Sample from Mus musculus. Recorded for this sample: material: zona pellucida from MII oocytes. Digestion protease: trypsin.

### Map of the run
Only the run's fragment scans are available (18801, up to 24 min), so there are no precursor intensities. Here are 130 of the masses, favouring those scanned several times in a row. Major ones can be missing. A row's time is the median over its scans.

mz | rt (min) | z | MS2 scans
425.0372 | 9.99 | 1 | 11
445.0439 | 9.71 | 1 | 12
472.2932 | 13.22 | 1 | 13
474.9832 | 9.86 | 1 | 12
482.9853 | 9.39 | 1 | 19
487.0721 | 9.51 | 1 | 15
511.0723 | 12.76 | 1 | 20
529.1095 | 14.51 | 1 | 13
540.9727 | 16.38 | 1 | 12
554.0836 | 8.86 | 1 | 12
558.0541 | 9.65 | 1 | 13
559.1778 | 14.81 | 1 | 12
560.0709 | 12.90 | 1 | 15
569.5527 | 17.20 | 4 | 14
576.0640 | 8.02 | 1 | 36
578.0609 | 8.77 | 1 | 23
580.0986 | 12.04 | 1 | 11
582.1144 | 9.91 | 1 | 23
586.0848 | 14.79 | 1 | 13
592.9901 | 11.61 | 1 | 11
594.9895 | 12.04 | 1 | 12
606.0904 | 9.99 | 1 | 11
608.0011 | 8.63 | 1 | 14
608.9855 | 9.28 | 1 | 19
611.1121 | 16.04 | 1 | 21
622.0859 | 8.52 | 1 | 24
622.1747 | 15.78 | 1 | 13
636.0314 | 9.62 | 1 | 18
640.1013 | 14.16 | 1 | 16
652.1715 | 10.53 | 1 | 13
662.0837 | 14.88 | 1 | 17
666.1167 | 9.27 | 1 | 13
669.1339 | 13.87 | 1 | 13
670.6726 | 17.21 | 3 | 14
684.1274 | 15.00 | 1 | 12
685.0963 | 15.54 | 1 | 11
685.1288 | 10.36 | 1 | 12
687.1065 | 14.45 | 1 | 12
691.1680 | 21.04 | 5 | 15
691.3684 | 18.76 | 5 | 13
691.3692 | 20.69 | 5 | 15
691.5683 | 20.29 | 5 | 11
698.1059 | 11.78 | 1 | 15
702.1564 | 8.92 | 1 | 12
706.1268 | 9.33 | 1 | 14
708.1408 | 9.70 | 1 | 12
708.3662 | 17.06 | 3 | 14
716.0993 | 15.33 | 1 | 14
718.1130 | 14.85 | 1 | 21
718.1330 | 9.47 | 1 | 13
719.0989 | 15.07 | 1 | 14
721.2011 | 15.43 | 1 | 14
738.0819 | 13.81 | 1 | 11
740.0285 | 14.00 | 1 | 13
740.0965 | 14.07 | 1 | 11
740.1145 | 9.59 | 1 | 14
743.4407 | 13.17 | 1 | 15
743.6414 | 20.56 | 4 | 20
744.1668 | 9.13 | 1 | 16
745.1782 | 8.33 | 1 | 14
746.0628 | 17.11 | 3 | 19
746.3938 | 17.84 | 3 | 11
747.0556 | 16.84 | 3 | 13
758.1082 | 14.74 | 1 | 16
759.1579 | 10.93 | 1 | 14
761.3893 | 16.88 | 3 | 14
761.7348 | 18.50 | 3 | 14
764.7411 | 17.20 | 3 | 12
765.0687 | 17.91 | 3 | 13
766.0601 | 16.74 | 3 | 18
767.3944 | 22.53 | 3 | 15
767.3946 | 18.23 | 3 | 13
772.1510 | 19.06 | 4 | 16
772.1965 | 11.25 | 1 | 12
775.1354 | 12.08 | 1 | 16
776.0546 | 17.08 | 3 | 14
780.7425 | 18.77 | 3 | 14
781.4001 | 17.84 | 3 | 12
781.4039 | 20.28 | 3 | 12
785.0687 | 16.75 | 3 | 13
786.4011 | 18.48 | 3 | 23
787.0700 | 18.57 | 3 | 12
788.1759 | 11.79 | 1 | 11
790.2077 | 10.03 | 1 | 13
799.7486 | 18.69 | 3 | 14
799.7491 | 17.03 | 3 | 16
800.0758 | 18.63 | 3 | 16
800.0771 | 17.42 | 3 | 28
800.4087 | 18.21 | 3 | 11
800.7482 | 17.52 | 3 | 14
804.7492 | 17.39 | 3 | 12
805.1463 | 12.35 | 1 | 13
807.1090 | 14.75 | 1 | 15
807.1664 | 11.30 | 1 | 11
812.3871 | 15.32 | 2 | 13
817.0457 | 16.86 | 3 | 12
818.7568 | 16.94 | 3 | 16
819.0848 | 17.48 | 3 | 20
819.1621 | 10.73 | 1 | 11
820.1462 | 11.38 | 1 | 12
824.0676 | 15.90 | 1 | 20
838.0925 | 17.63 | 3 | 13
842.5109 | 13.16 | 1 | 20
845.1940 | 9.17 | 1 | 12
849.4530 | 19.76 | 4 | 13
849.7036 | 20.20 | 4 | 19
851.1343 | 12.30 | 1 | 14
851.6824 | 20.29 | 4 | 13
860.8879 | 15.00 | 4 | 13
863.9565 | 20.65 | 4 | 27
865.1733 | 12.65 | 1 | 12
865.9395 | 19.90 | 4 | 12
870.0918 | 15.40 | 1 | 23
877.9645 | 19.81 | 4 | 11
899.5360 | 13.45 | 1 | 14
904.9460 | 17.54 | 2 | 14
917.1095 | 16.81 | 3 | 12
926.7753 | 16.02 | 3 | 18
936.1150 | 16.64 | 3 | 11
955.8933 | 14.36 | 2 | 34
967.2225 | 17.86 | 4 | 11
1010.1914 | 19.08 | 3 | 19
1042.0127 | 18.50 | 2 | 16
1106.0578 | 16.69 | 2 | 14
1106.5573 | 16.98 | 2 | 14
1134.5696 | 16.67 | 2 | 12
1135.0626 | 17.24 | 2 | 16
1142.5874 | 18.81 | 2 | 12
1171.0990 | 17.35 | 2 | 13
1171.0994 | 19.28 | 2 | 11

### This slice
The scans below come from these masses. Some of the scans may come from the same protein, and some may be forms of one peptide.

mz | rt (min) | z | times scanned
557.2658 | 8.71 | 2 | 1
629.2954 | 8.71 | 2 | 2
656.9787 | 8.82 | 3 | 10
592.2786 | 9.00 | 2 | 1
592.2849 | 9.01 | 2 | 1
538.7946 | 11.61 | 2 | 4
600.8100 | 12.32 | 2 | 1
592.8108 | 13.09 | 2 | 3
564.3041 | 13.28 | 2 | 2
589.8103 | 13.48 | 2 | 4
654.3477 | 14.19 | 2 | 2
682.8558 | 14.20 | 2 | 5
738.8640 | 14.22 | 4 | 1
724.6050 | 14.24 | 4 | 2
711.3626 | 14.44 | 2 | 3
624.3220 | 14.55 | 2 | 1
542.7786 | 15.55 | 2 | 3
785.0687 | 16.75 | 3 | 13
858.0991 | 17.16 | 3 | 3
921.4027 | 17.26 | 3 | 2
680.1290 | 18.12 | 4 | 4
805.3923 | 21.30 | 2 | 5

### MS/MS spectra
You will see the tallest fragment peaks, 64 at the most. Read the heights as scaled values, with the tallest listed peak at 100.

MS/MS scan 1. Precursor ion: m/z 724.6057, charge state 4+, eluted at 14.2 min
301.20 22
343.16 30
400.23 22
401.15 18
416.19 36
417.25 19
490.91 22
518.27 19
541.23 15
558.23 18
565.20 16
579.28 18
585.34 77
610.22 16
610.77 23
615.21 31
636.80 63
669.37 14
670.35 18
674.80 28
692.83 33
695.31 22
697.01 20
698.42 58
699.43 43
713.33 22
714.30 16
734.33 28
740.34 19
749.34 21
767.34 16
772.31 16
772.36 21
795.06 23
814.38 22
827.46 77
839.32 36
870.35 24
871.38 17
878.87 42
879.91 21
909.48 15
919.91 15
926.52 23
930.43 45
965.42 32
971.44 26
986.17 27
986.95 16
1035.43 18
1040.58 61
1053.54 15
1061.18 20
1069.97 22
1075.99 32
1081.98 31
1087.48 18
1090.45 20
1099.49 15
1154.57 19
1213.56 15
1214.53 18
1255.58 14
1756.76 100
Fragment assignments: y(6) at 585.34; y(7) at 698.42; y(8) at 827.46; y(9) at 926.52; y(10) at 1040.58; b(11) at 1255.58; b(13)²⁺ at 749.34; b(16) at 1756.76; b(16)²⁺ at 878.87; b(20)²⁺ at 1099.49; b(7)-NH3 at 839.32; b(13)-H2O²⁺ at 740.34; b(17)-NH3²⁺ at 919.91
Candidate peptides:
1) NHKEEMSQLTGQNSGDVNVEINVAPGK 90%

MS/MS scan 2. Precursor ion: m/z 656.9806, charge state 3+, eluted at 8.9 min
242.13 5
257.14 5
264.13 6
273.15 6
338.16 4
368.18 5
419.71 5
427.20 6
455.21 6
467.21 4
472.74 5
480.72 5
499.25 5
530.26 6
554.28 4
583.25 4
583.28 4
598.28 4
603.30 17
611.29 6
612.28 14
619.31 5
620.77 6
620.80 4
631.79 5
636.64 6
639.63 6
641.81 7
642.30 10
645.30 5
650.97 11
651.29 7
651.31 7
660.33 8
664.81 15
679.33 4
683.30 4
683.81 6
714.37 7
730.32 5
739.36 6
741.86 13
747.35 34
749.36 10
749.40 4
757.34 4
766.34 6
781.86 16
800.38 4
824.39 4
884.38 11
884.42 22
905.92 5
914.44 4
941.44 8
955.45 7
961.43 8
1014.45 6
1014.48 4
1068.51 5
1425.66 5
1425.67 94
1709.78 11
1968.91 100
Fragment assignments: y(4) at 603.30; y(5) at 660.33; y(6) at 747.35; y(7) at 884.42; y(8) at 955.45; y(13)²⁺ at 664.81; y(14) at 1425.66; y(15)²⁺ at 781.86; y(16) at 1709.78; y(17)²⁺ at 905.92; b(10) at 1014.45; b(14)²⁺ at 683.81; y(6)-NH3 at 730.32; y(12)-NH3²⁺ at 620.77; parent-H2O³⁺ at 650.97; parent-NH3³⁺ at 651.29; parent at 1968.91
Candidate peptides:
1) (cam)-TTFHPAGSSAAHSGHYQR 85%

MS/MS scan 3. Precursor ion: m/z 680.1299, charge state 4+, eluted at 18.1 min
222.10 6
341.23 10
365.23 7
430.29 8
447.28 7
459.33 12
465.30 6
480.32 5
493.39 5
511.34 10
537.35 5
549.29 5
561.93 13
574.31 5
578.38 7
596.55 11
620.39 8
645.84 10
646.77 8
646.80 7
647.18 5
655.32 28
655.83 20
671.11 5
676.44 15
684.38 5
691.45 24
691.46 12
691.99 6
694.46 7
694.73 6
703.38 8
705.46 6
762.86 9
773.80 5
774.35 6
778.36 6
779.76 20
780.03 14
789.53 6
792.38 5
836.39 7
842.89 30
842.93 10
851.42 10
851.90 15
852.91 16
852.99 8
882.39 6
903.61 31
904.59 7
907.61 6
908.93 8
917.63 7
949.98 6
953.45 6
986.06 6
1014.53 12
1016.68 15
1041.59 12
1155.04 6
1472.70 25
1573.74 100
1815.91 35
Fragment assignments: y(8)²⁺ at 549.29; y(10)²⁺ at 655.32; y(11) at 1472.70; y(12) at 1573.74; y(13)²⁺ at 851.42; b(7) at 691.45; b(9) at 903.61; b(10) at 1016.68; y(4)-NH3 at 574.31; y(10)-NH3²⁺ at 646.80; y(12)-H2O²⁺ at 778.36; y(13)-NH3²⁺ at 842.89
Candidate peptides:
1) VKPGPLVLVLQTYPDQSYQRPYR 90%

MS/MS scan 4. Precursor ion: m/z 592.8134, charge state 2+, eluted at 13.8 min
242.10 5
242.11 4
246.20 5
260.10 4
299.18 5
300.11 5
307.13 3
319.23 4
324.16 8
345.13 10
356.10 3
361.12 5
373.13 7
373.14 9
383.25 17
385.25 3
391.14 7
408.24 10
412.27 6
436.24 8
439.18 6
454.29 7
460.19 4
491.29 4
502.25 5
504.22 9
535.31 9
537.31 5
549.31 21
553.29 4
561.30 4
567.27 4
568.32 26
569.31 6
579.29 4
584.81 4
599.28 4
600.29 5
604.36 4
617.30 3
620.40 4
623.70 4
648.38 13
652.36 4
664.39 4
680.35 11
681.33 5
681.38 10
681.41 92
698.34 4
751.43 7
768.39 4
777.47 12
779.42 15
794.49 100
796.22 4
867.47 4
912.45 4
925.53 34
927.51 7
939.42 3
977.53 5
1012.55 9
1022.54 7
Fragment assignments: y(3) at 383.25; y(5) at 568.32; y(6) at 681.41; y(7) at 794.49; y(8) at 925.53; y(9) at 1012.55; b(4) at 504.22; b(5) at 617.30; y(6)-NH3 at 664.39; y(7)-NH3 at 777.47
Candidate peptides:
1) (cam)-DSMLLNAHVK 65%
2) D(cam)SMLLNAHVK 20%
Positional isomers that this scan does not fully resolve.

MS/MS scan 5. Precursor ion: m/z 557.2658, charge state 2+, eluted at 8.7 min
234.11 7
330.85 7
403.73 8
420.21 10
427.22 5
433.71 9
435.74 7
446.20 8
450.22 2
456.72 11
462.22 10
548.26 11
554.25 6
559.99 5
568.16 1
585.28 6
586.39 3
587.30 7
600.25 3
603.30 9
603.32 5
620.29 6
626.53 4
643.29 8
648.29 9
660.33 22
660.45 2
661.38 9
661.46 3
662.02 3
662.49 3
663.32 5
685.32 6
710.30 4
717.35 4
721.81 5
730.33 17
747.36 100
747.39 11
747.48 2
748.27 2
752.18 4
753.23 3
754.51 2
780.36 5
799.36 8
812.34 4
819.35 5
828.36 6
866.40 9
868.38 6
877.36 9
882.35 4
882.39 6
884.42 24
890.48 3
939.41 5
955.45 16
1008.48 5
Compared with scan 2, this peptide measures about 855.40 Da lighter. Shared peaks include scan 2's y(4), y(5), y(6), y(7) and y(8).
Fragment assignments: y(4) at 603.30; y(5) at 660.33; y(6) at 747.36; y(7) at 884.42; y(8) at 955.45; b(7) at 648.29; b(9) at 939.41; y(5)-NH3 at 643.29; y(6)-NH3 at 730.33; y(7)-H2O at 866.40; y(7)-H2O²⁺ at 433.71; y(9)-H2O at 1008.48; parent-H2O²⁺ at 548.26
Candidate peptides:
1) SAAHSGHYQR 99%

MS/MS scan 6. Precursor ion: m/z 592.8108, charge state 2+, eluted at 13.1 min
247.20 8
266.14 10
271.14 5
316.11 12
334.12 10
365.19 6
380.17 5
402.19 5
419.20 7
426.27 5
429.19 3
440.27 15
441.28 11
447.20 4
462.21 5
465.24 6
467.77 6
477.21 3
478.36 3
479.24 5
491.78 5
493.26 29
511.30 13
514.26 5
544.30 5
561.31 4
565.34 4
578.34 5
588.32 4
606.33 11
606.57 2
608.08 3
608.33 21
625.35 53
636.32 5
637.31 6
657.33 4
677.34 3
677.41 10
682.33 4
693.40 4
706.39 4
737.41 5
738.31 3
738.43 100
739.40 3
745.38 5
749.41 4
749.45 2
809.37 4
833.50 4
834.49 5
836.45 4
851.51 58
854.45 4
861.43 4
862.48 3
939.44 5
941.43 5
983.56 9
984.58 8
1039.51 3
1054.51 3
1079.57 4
Fragment assignments: y(3) at 440.27; y(4) at 511.30; y(5) at 625.35; y(6) at 738.43; y(7) at 851.51; y(8)²⁺ at 491.78; b(4) at 447.20; b(8) at 939.44; y(5)-NH3 at 608.33; y(7)-NH3 at 834.49; internal-AH(cam)V at 365.19; internal-NAH(cam)V at 479.24; internal-LNAH(cam) at 493.26
Candidate peptides:
1) DSMLLNAH(cam)VK 90%

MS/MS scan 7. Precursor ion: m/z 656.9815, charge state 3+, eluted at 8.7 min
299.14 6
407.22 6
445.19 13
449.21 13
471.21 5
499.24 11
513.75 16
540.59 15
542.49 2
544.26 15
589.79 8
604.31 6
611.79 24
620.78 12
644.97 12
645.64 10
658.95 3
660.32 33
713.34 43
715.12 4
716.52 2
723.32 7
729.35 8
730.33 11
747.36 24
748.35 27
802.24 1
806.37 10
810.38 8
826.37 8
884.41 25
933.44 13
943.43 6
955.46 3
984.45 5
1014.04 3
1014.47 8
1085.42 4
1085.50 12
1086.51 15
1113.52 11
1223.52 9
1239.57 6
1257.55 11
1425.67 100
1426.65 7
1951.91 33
Same precursor as scan 2 and at about the same time. A modification may sit on another residue here, which would move the fragments between the two sites. Recurring here: that scan's b(10), y(5), y(6), y(7), y(8) and y(14).
Fragment assignments: y(5) at 660.32; y(6) at 747.36; y(7) at 884.41; y(8) at 955.46; y(9)²⁺ at 513.75; y(10) at 1113.52; y(12) at 1257.55; y(14) at 1425.67; y(14)²⁺ at 713.34; y(15)²⁺ at 810.38; b(4) at 544.26; b(9) at 943.43; b(10) at 1014.47; b(11) at 1085.50; b(12)²⁺ at 611.79; y(3)-NH3 at 449.21; y(6)-H2O at 729.35; y(6)-NH3 at 730.33; y(12)-H2O at 1239.57; y(12)-NH3²⁺ at 620.78; internal-SGHY at 445.19; b(11)+i at 1086.51
Candidate peptides:
1) TTFH(cam)PAGSSAAHSGHYQR 65%
2) (cam)-TTFHPAGSSAAHSGHYQR 20%
Positional isomers that this scan does not fully resolve.

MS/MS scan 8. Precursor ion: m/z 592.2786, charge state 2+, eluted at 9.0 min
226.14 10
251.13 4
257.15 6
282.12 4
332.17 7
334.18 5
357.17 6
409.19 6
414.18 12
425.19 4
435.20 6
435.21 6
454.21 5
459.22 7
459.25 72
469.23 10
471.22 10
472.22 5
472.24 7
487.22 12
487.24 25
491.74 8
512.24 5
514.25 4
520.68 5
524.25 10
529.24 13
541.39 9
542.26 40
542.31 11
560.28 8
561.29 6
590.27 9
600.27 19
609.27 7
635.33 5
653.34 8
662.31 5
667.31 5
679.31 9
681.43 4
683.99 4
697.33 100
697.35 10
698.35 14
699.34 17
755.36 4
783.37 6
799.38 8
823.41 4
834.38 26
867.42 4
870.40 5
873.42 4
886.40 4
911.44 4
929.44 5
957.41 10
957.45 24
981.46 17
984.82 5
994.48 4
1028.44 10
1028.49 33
Fragment assignments: y(5) at 472.22; y(6) at 529.24; y(7) at 600.27; y(8) at 697.33; y(9) at 834.38; y(10) at 981.46; b(4) at 487.22; b(8) at 799.38; b(9) at 886.40; b(10) at 957.45; b(11) at 1028.49; y(5)-H2O at 454.21; y(8)-H2O at 679.31; b(4)-H2O at 469.23; internal-PAGSSA at 471.22
Candidate peptides:
1) TTFHPAGSSAAH 99%

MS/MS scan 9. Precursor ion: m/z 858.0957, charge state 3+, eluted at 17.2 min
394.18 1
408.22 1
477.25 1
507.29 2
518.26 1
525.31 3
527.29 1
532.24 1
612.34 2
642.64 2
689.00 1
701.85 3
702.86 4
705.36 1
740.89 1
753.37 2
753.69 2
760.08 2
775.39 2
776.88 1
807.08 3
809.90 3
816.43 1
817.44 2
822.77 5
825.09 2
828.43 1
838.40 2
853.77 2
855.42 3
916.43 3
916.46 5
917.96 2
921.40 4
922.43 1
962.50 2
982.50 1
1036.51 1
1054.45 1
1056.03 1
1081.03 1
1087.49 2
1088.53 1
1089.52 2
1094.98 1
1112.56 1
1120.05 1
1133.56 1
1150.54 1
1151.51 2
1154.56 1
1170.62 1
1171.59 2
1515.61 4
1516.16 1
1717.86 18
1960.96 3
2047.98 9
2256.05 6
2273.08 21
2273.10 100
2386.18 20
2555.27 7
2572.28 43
Fragment assignments: y(4) at 518.26; y(7) at 921.40; y(12)²⁺ at 701.85; y(13)²⁺ at 775.39; y(15) at 1717.86; y(16)²⁺ at 916.46; y(17) at 1960.96; y(18) at 2047.98; y(19)²⁺ at 1088.53; y(20) at 2273.08; y(21) at 2386.18; b(5) at 525.31; b(6) at 612.34; b(8) at 855.42; y(20)-NH3 at 2256.05; b(5)-H2O at 507.29; b(8)-NH3 at 838.40; parent at 2572.28
Candidate peptides:
1) VSLPQSENPAFPGTLIC(cam)DKDEVR 99%

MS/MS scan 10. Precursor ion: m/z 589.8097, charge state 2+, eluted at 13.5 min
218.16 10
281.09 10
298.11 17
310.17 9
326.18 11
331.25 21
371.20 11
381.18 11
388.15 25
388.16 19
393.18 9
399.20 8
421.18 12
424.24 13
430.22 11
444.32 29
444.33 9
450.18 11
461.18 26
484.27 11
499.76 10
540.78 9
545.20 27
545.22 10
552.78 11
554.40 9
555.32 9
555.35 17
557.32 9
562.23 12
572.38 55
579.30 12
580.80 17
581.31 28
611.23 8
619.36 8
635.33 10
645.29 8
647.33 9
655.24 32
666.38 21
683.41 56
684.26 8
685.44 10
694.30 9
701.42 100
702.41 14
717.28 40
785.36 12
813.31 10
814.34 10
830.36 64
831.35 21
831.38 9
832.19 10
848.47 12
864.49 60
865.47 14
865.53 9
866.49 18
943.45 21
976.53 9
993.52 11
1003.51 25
Fragment assignments: y(4) at 444.32; y(5) at 572.38; y(6) at 701.42; y(7) at 864.49; y(8) at 993.52; y(5)-NH3 at 555.35; y(6)-H2O at 683.41; y(7)-NH3²⁺ at 424.24; b(3)-NH3 at 461.18; b(5)-H2O at 717.28; b(6)-H2O at 830.36; b(6)-NH3 at 831.35; b(7)-H2O at 943.45; parent-H2O²⁺ at 580.80
Candidate peptides:
1) (cam)-QEYEQLIAK 70%
2) QE(cam)YEQLIAK 20%
Positional isomers that this scan does not fully resolve.

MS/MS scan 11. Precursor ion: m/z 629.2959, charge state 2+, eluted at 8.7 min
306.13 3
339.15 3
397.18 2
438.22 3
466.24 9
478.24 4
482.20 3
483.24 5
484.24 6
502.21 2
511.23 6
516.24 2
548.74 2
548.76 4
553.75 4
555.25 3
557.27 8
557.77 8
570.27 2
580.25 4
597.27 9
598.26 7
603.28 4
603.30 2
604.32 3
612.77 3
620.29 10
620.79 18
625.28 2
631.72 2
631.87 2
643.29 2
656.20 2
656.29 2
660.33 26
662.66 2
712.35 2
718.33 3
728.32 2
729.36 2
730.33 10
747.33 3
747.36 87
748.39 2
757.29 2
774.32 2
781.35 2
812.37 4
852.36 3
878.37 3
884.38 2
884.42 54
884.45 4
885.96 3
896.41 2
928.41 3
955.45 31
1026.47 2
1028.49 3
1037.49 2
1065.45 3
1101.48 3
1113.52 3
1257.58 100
Relative to scan 5, the neutral mass is about 144.06 Da heavier. The peaks in common include that scan's y(4), y(5), y(6), y(7) and y(8).
Fragment assignments: y(3) at 466.24; y(4) at 603.30; y(5) at 660.33; y(6) at 747.36; y(7) at 884.42; y(8) at 955.45; y(8)²⁺ at 478.24; y(10) at 1113.52; y(10)²⁺ at 557.27; b(6) at 511.23; b(7) at 598.26; y(5)-NH3 at 643.29; y(6)-NH3 at 730.33; b(7)-H2O at 580.25; b(11)-H2O at 1065.45; parent-H2O²⁺ at 620.29; parent-NH3²⁺ at 620.79; parent at 1257.58; y(10)²⁺+i at 557.77
Candidate peptides:
1) GSSAAHSGHYQR 99%

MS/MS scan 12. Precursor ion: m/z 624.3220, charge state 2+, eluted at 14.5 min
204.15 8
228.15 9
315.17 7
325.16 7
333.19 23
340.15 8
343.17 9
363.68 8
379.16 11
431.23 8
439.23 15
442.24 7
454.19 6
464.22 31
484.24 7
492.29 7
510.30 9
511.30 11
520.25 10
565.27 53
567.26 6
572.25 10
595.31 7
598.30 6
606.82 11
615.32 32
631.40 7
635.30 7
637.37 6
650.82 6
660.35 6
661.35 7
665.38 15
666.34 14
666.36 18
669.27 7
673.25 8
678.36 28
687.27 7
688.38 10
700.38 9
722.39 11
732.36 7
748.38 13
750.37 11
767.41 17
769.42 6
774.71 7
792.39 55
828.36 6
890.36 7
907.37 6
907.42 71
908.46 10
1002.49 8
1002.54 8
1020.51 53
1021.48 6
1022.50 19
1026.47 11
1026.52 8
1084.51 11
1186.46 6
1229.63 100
Fragment assignments: y(3) at 464.22; y(4) at 565.27; y(5) at 678.36; y(6) at 792.39; y(7) at 907.42; y(8) at 1020.51; y(5)-H2O at 660.35; y(8)-H2O at 1002.49; b(9)-NH3 at 1084.51; parent-H2O²⁺ at 615.32; internal-VLDN at 442.24
Candidate peptides:
1) QVLDNLTME(cam)K 40%
2) QVLDNLTM(cam)EK 30%
Positional isomers that this scan does not fully resolve.

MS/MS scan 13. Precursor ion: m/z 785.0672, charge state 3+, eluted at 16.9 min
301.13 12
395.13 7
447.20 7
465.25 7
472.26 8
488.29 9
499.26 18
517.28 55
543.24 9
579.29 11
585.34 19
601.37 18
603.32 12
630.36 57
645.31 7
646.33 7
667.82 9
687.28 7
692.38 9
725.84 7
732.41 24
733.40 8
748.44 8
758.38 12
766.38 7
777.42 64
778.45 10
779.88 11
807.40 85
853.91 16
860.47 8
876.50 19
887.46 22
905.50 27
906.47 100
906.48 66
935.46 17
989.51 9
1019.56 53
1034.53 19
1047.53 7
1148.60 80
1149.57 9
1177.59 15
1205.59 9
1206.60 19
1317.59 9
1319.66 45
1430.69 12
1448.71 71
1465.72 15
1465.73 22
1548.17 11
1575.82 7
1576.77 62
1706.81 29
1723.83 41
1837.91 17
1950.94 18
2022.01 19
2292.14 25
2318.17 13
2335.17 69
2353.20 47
Fragment assignments: none
Candidate peptides: unknown

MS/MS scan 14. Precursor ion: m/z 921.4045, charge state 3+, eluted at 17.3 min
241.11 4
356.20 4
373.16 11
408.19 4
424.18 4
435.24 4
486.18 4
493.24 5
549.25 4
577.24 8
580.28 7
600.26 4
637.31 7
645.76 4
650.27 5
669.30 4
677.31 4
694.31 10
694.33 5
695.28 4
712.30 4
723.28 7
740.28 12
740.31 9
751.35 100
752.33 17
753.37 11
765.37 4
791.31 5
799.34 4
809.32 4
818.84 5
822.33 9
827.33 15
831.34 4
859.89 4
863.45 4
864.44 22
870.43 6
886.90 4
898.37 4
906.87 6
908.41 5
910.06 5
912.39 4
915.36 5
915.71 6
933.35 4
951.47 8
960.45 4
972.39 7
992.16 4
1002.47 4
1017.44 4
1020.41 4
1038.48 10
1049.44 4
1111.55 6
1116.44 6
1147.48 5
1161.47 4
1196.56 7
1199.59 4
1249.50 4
Fragment assignments: y(6) at 580.28; y(7) at 637.31; y(8) at 694.33; y(9) at 751.35; y(10) at 864.44; y(11) at 951.47; y(12) at 1038.48; y(14) at 1196.56; y(22)²⁺ at 886.90; b(7) at 577.24; b(8) at 740.31; b(9) at 827.33; b(13) at 1161.47; y(8)-NH3 at 677.31; b(9)-H2O at 809.32; b(10)-H2O at 972.39; a(9) at 799.34; parent-NH3³⁺ at 915.71
Candidate peptides:
1) (cam)-GGGGSFGYSYGGGSGGGFSASSLGGGFGGGSR 30%

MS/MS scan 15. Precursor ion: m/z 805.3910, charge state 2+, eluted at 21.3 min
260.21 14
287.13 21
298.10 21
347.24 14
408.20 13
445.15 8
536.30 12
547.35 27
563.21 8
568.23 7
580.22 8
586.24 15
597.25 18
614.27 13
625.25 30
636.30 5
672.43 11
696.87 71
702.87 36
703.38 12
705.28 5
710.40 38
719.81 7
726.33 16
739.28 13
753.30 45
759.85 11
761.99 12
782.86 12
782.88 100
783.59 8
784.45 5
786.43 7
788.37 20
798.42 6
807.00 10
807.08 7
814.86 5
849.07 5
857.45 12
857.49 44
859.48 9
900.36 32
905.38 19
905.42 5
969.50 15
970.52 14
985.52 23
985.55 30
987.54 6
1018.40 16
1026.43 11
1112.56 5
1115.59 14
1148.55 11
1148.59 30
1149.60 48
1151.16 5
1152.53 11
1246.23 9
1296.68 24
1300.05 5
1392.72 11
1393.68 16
Fragment assignments: y(5) at 547.35; y(6) at 710.40; y(7) at 857.49; y(8) at 985.55; y(9) at 1148.59; y(11) at 1392.72; y(11)²⁺ at 696.87; b(4) at 625.25; b(5) at 753.30; b(6) at 900.36; a(4) at 597.25
Candidate peptides:
1) (cam)-C(cam)PFYQFYLSSLK 90%

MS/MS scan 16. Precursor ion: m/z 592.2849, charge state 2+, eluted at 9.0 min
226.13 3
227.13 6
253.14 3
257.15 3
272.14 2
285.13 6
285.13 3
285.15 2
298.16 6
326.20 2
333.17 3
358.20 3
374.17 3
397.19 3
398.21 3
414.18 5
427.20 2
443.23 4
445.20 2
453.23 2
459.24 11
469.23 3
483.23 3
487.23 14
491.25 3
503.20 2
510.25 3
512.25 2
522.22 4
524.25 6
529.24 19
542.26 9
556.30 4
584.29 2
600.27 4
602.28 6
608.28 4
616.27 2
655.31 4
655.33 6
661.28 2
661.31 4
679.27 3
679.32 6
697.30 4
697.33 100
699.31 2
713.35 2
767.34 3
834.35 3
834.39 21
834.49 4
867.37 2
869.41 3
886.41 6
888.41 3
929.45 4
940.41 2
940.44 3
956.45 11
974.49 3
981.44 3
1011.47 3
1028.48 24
The same precursor as scan 8 and at about the same time. Shared peaks include scan 8's b(4), b(9), b(11), y(6), y(7), y(8), y(9) and y(10).
Fragment assignments: y(6) at 529.24; y(7) at 600.27; y(8) at 697.33; y(9) at 834.39; y(10) at 981.44; b(4) at 487.23; b(5) at 584.29; b(6) at 655.31; b(9) at 886.41; b(11) at 1028.48; y(8)-H2O at 679.32; b(4)-H2O at 469.23; internal-FH at 285.13; internal-FHPA at 453.23; internal-TFHP at 483.23
Candidate peptides:
1) TTFHPAGSSAAH 99%

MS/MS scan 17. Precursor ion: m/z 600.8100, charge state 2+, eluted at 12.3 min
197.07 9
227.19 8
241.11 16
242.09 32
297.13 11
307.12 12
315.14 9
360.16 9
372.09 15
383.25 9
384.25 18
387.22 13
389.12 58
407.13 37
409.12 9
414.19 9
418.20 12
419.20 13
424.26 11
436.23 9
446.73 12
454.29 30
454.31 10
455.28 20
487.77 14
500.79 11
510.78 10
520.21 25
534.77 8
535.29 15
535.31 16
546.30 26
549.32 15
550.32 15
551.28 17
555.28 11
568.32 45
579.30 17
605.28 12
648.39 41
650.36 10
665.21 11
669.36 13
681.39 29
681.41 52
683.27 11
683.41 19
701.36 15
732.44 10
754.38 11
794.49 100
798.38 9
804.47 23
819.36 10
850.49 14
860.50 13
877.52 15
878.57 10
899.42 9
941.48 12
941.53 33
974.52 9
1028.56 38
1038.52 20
Fragment assignments: y(5) at 568.32; y(6) at 681.41; y(7) at 794.49; y(8) at 941.53; y(9) at 1028.56; b(4) at 520.21; y(8)-CH4SO at 877.52; b(3)-H2O at 389.12; b(7)-CH4SO at 754.38; internal-LNAH at 436.23
Candidate peptides:
1) (cam)-DSM(ox)LLNAHVK 65%
2) D(cam)SM(ox)LLNAHVK 20%
Positional isomers that this scan does not fully resolve.

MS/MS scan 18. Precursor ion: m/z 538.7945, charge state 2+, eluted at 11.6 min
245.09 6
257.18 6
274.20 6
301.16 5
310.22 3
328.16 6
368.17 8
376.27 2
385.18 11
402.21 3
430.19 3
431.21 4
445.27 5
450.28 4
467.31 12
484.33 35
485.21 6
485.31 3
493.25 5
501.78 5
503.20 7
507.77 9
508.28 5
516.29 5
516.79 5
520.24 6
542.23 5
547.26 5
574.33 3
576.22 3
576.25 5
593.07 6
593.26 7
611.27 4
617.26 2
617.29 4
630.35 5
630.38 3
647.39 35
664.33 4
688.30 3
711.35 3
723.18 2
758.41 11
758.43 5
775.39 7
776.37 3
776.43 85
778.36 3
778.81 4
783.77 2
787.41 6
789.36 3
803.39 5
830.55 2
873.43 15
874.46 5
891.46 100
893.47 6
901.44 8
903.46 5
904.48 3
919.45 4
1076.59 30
Fragment assignments: y(4) at 484.33; y(5) at 647.39; y(6) at 776.43; y(7) at 891.46; b(3) at 430.19; b(4) at 593.26; b(6) at 803.39; b(6)²⁺ at 402.21; y(5)-NH3 at 630.35; y(6)-H2O at 758.41; y(7)-H2O at 873.43; b(4)-NH3 at 576.22
Candidate peptides:
1) K(cam)DEYPLVR 60%
2) (cam)-KDEYPLVR 30%
Positional isomers that this scan does not fully resolve.

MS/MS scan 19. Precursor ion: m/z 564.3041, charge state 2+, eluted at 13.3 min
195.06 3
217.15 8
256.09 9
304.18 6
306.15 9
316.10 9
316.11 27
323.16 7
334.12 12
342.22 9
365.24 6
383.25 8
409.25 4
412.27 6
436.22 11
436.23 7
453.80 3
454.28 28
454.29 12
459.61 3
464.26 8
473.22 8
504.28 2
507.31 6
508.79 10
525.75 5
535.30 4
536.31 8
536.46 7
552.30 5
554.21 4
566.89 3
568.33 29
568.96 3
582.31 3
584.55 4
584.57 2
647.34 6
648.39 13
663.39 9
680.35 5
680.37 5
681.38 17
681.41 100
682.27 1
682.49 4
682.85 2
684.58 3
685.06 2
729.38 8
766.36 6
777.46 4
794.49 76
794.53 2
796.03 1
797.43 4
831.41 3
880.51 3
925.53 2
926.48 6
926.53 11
Compared with scan 6, this peptide measures about 57.01 Da lighter. Shifted by that mass: that scan's y(3) to 383.25, y(4) to 454.28, y(5) to 568.33, y(6) to 681.41, y(7) to 794.49.
Fragment assignments: y(3) at 383.25; y(4) at 454.28; y(5) at 568.33; y(6) at 681.41; y(7) at 794.49; y(8) at 925.53; y(7)-NH3 at 777.46; b(3)-H2O at 316.10; internal-LNAH at 436.23
Candidate peptides:
1) DSMLLNAHVK 99%

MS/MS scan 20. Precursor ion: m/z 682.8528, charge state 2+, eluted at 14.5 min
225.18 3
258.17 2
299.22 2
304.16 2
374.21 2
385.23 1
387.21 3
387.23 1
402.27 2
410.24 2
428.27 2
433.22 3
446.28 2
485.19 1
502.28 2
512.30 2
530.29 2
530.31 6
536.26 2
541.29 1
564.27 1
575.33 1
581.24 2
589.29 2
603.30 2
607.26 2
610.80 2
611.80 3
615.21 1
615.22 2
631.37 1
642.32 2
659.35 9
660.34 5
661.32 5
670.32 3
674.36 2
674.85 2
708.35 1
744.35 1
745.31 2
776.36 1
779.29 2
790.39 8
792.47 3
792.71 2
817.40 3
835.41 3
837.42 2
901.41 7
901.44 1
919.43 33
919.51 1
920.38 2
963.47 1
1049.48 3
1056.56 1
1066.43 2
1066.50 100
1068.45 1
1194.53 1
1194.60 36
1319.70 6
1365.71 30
Fragment assignments: y(4) at 530.31; y(5) at 659.35; y(6) at 790.39; y(7) at 919.43; y(8) at 1066.50; y(9) at 1194.60; b(3) at 446.28; b(4) at 575.33; b(6) at 835.41; b(7) at 963.47; y(3)-NH3 at 385.23; y(4)-H2O at 512.30; y(5)-NH3 at 642.32; y(7)-H2O at 901.41; y(8)-NH3 at 1049.48; y(9)-NH3²⁺ at 589.29; b(3)-H2O at 428.27; b(6)-H2O at 817.40; internal-KFEM at 536.26
Candidate peptides:
1) (cam)-IKFEMEQNLR 70%
2) IK(cam)FEMEQNLR 15%
Positional isomers that this scan does not fully resolve.

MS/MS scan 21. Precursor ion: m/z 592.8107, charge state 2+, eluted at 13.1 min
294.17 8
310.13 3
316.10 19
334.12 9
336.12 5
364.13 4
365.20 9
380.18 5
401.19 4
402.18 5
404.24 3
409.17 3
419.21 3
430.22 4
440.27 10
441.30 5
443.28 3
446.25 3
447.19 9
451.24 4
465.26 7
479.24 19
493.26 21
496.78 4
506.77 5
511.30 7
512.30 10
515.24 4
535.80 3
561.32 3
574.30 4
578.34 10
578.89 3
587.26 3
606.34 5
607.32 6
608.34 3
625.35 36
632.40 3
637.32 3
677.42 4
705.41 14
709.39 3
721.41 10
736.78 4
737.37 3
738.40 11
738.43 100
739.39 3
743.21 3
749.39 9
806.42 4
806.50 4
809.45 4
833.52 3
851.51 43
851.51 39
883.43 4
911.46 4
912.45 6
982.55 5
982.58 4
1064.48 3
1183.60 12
The same precursor as scan 6 and at about the same time. Recurring here: scan 6's b(4), y(3), y(4), y(5), y(6) and y(7).
Fragment assignments: y(3) at 440.27; y(4) at 511.30; y(5) at 625.35; y(6) at 738.43; y(7) at 851.51; y(8) at 982.55; b(4) at 447.19; y(6)-NH3 at 721.41; b(3)-H2O at 316.10; internal-NAH(cam)V at 479.24; internal-LNAH(cam) at 493.26
Candidate peptides:
1) DSMLLNAH(cam)VK 70%

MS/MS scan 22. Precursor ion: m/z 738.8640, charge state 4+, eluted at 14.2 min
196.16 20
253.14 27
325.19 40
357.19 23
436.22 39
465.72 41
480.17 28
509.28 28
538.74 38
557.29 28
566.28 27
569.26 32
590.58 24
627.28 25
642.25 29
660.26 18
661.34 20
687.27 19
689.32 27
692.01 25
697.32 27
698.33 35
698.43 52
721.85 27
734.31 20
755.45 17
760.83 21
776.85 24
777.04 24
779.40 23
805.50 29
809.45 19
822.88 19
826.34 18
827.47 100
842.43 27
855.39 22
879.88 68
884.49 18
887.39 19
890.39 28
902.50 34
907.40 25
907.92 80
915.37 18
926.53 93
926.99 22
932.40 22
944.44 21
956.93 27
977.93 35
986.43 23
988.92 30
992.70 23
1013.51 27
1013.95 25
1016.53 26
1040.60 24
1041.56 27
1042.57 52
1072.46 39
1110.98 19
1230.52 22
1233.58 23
Fragment assignments: none
Candidate peptides: no reliable match

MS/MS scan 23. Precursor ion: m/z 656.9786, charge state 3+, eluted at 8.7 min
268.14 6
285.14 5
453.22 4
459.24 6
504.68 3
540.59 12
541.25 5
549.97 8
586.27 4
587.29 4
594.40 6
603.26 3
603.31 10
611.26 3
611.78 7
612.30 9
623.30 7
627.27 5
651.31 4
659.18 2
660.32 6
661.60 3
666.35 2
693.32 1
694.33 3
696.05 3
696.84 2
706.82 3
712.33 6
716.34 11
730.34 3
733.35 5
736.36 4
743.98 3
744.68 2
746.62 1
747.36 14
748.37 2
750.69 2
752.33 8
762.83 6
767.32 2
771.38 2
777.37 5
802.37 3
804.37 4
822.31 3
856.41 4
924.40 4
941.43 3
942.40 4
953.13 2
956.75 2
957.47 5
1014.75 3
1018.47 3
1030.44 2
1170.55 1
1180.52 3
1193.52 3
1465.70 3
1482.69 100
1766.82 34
Same precursor as scan 2 and at about the same time. A modification may sit on another residue here, which would move the fragments between the two sites. Shared peaks include scan 2's y(4), y(5) and y(6).
Fragment assignments: y(4) at 603.31; y(5) at 660.32; y(6) at 747.36; y(7) at 941.43; y(10) at 1170.55; y(13)²⁺ at 693.32; y(14) at 1482.69; y(16) at 1766.82; b(12)²⁺ at 611.78; b(15)²⁺ at 752.33; y(4)-NH3 at 586.27; y(6)-NH3 at 730.34; y(7)-NH3 at 924.40; b(7)-H2O at 694.33; parent-NH3³⁺ at 651.31
Candidate peptides:
1) TTFHPAGSSAAH(cam)SGHYQR 90%

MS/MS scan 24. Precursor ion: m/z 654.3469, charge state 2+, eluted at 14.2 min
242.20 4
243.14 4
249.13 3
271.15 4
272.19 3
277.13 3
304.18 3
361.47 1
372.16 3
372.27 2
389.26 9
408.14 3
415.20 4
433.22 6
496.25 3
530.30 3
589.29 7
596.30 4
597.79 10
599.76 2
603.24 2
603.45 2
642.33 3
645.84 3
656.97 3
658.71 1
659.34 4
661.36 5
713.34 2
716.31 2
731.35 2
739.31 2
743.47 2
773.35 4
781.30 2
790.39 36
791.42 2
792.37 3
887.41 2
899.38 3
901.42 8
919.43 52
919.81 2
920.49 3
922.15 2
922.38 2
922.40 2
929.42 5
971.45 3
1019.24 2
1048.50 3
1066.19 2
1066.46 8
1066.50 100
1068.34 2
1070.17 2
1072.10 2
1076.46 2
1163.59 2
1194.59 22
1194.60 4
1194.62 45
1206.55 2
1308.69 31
Fragment assignments: y(4) at 530.30; y(5) at 659.34; y(6) at 790.39; y(7) at 919.43; y(8) at 1066.50; y(9) at 1194.59; y(9)²⁺ at 597.79; b(3) at 389.26; y(6)-NH3 at 773.35; y(7)-H2O at 901.42; y(8)-H2O at 1048.50; y(9)-NH3²⁺ at 589.29; parent-NH3²⁺ at 645.84
Candidate peptides:
1) IKFEMEQNLR 99%

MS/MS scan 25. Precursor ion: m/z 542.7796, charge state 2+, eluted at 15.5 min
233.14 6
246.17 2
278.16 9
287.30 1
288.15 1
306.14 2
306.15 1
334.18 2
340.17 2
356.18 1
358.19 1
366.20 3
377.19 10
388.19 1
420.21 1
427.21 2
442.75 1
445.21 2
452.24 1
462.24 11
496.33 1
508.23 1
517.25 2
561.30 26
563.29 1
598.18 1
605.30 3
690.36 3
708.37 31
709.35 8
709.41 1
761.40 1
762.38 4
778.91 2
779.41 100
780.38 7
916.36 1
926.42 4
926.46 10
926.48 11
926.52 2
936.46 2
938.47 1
Fragment assignments: y(4) at 462.24; y(5) at 561.30; y(6) at 708.37; y(7) at 779.41; y(8) at 926.48; b(2) at 306.14; b(3) at 377.19; y(4)-NH3 at 445.21; y(6)-H2O at 690.36; y(7)-H2O at 761.40; y(7)-NH3 at 762.38
Candidate peptides:
1) (cam)-TFAFVSEAR 80%

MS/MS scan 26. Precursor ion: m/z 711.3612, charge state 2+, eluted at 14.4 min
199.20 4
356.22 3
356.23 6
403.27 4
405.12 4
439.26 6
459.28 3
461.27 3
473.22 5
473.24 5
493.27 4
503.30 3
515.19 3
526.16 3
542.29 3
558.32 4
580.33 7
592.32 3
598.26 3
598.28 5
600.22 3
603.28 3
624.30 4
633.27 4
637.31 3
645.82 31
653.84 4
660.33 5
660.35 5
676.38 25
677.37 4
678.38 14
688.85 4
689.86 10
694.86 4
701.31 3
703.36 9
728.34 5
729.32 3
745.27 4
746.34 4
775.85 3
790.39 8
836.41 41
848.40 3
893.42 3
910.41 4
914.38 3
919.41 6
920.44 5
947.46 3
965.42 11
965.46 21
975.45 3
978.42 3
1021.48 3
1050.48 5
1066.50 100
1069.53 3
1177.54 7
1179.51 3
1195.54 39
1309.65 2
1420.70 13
Fragment assignments: none
Candidate peptides: not identified

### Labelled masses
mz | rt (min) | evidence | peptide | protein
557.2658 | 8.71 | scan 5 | SAAHSGHYQR | Zp2
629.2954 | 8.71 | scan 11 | GSSAAHSGHYQR | Zp2
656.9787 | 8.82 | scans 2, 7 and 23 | TTFHPAGSSAAH(cam)SGHYQR | Zp2
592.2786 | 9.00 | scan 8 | TTFHPAGSSAAH | Zp2
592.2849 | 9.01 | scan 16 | TTFHPAGSSAAH | Zp2
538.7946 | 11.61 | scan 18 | K(cam)DEYPLVR (site uncertain) | Zp2
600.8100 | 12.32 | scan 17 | (cam)-DSM(ox)LLNAHVK (site uncertain) | Zp2
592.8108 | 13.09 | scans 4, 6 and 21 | DSMLLNAH(cam)VK | Zp2
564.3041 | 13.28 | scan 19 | DSMLLNAHVK | Zp2
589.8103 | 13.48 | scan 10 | (cam)-QEYEQLIAK (site uncertain) | KRT9 of Homo sapiens (or a close relative), a contaminant
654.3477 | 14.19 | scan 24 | IKFEMEQNLR | KRT9 of Homo sapiens (or a close relative), a contaminant
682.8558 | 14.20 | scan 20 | (cam)-IKFEMEQNLR (site uncertain) | KRT9 of Homo sapiens (or a close relative), a contaminant
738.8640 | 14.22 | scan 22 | not assigned | -
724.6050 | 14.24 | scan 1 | NHKEEMSQLTGQNSGDVNVEINVAPGK | KRT9 of Homo sapiens (or a close relative), a contaminant
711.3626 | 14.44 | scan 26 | not assigned | -
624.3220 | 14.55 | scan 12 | QVLDNLTME(cam)K (only a guess) | KRT9 of Homo sapiens (or a close relative), a contaminant, if the peptide is right
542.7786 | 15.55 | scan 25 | (cam)-TFAFVSEAR (uncertain) | Zp2, if the peptide is right
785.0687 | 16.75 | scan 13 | not assigned | -
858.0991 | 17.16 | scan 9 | VSLPQSENPAFPGTLIC(cam)DKDEVR | Zp2
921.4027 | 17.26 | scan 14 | (cam)-GGGGSFGYSYGGGSGGGFSASSLGGGFGGGSR (only a guess) | KRT9 of Homo sapiens (or a close relative), a contaminant, if the peptide is right
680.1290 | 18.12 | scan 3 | VKPGPLVLVLQTYPDQSYQRPYR | Zp2
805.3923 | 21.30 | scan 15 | (cam)-C(cam)PFYQFYLSSLK | Zp2

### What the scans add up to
- Scans 1, 10, 20 and 24: 3 peptides of Keratin, type I cytoskeletal 9 (KRT9, P35527, Homo sapiens), a common contaminant. These scans cover residues 241-250, 291-317 and 328-336 of its 623 residues. Scans 12 and 14 may belong here too.
- Scans 2, 3, 4, 5, 6, 7, 8, 9, 11, 15, 16, 17, 18, 19 and 23: 9 peptides of Zona pellucida sperm-binding protein 2 (Zp2, P20239). These scans cover residues 35-57, 324-335, 463-472, 481-511 and 568-585 of its 713 residues. Scans 21 and 25 may belong here too.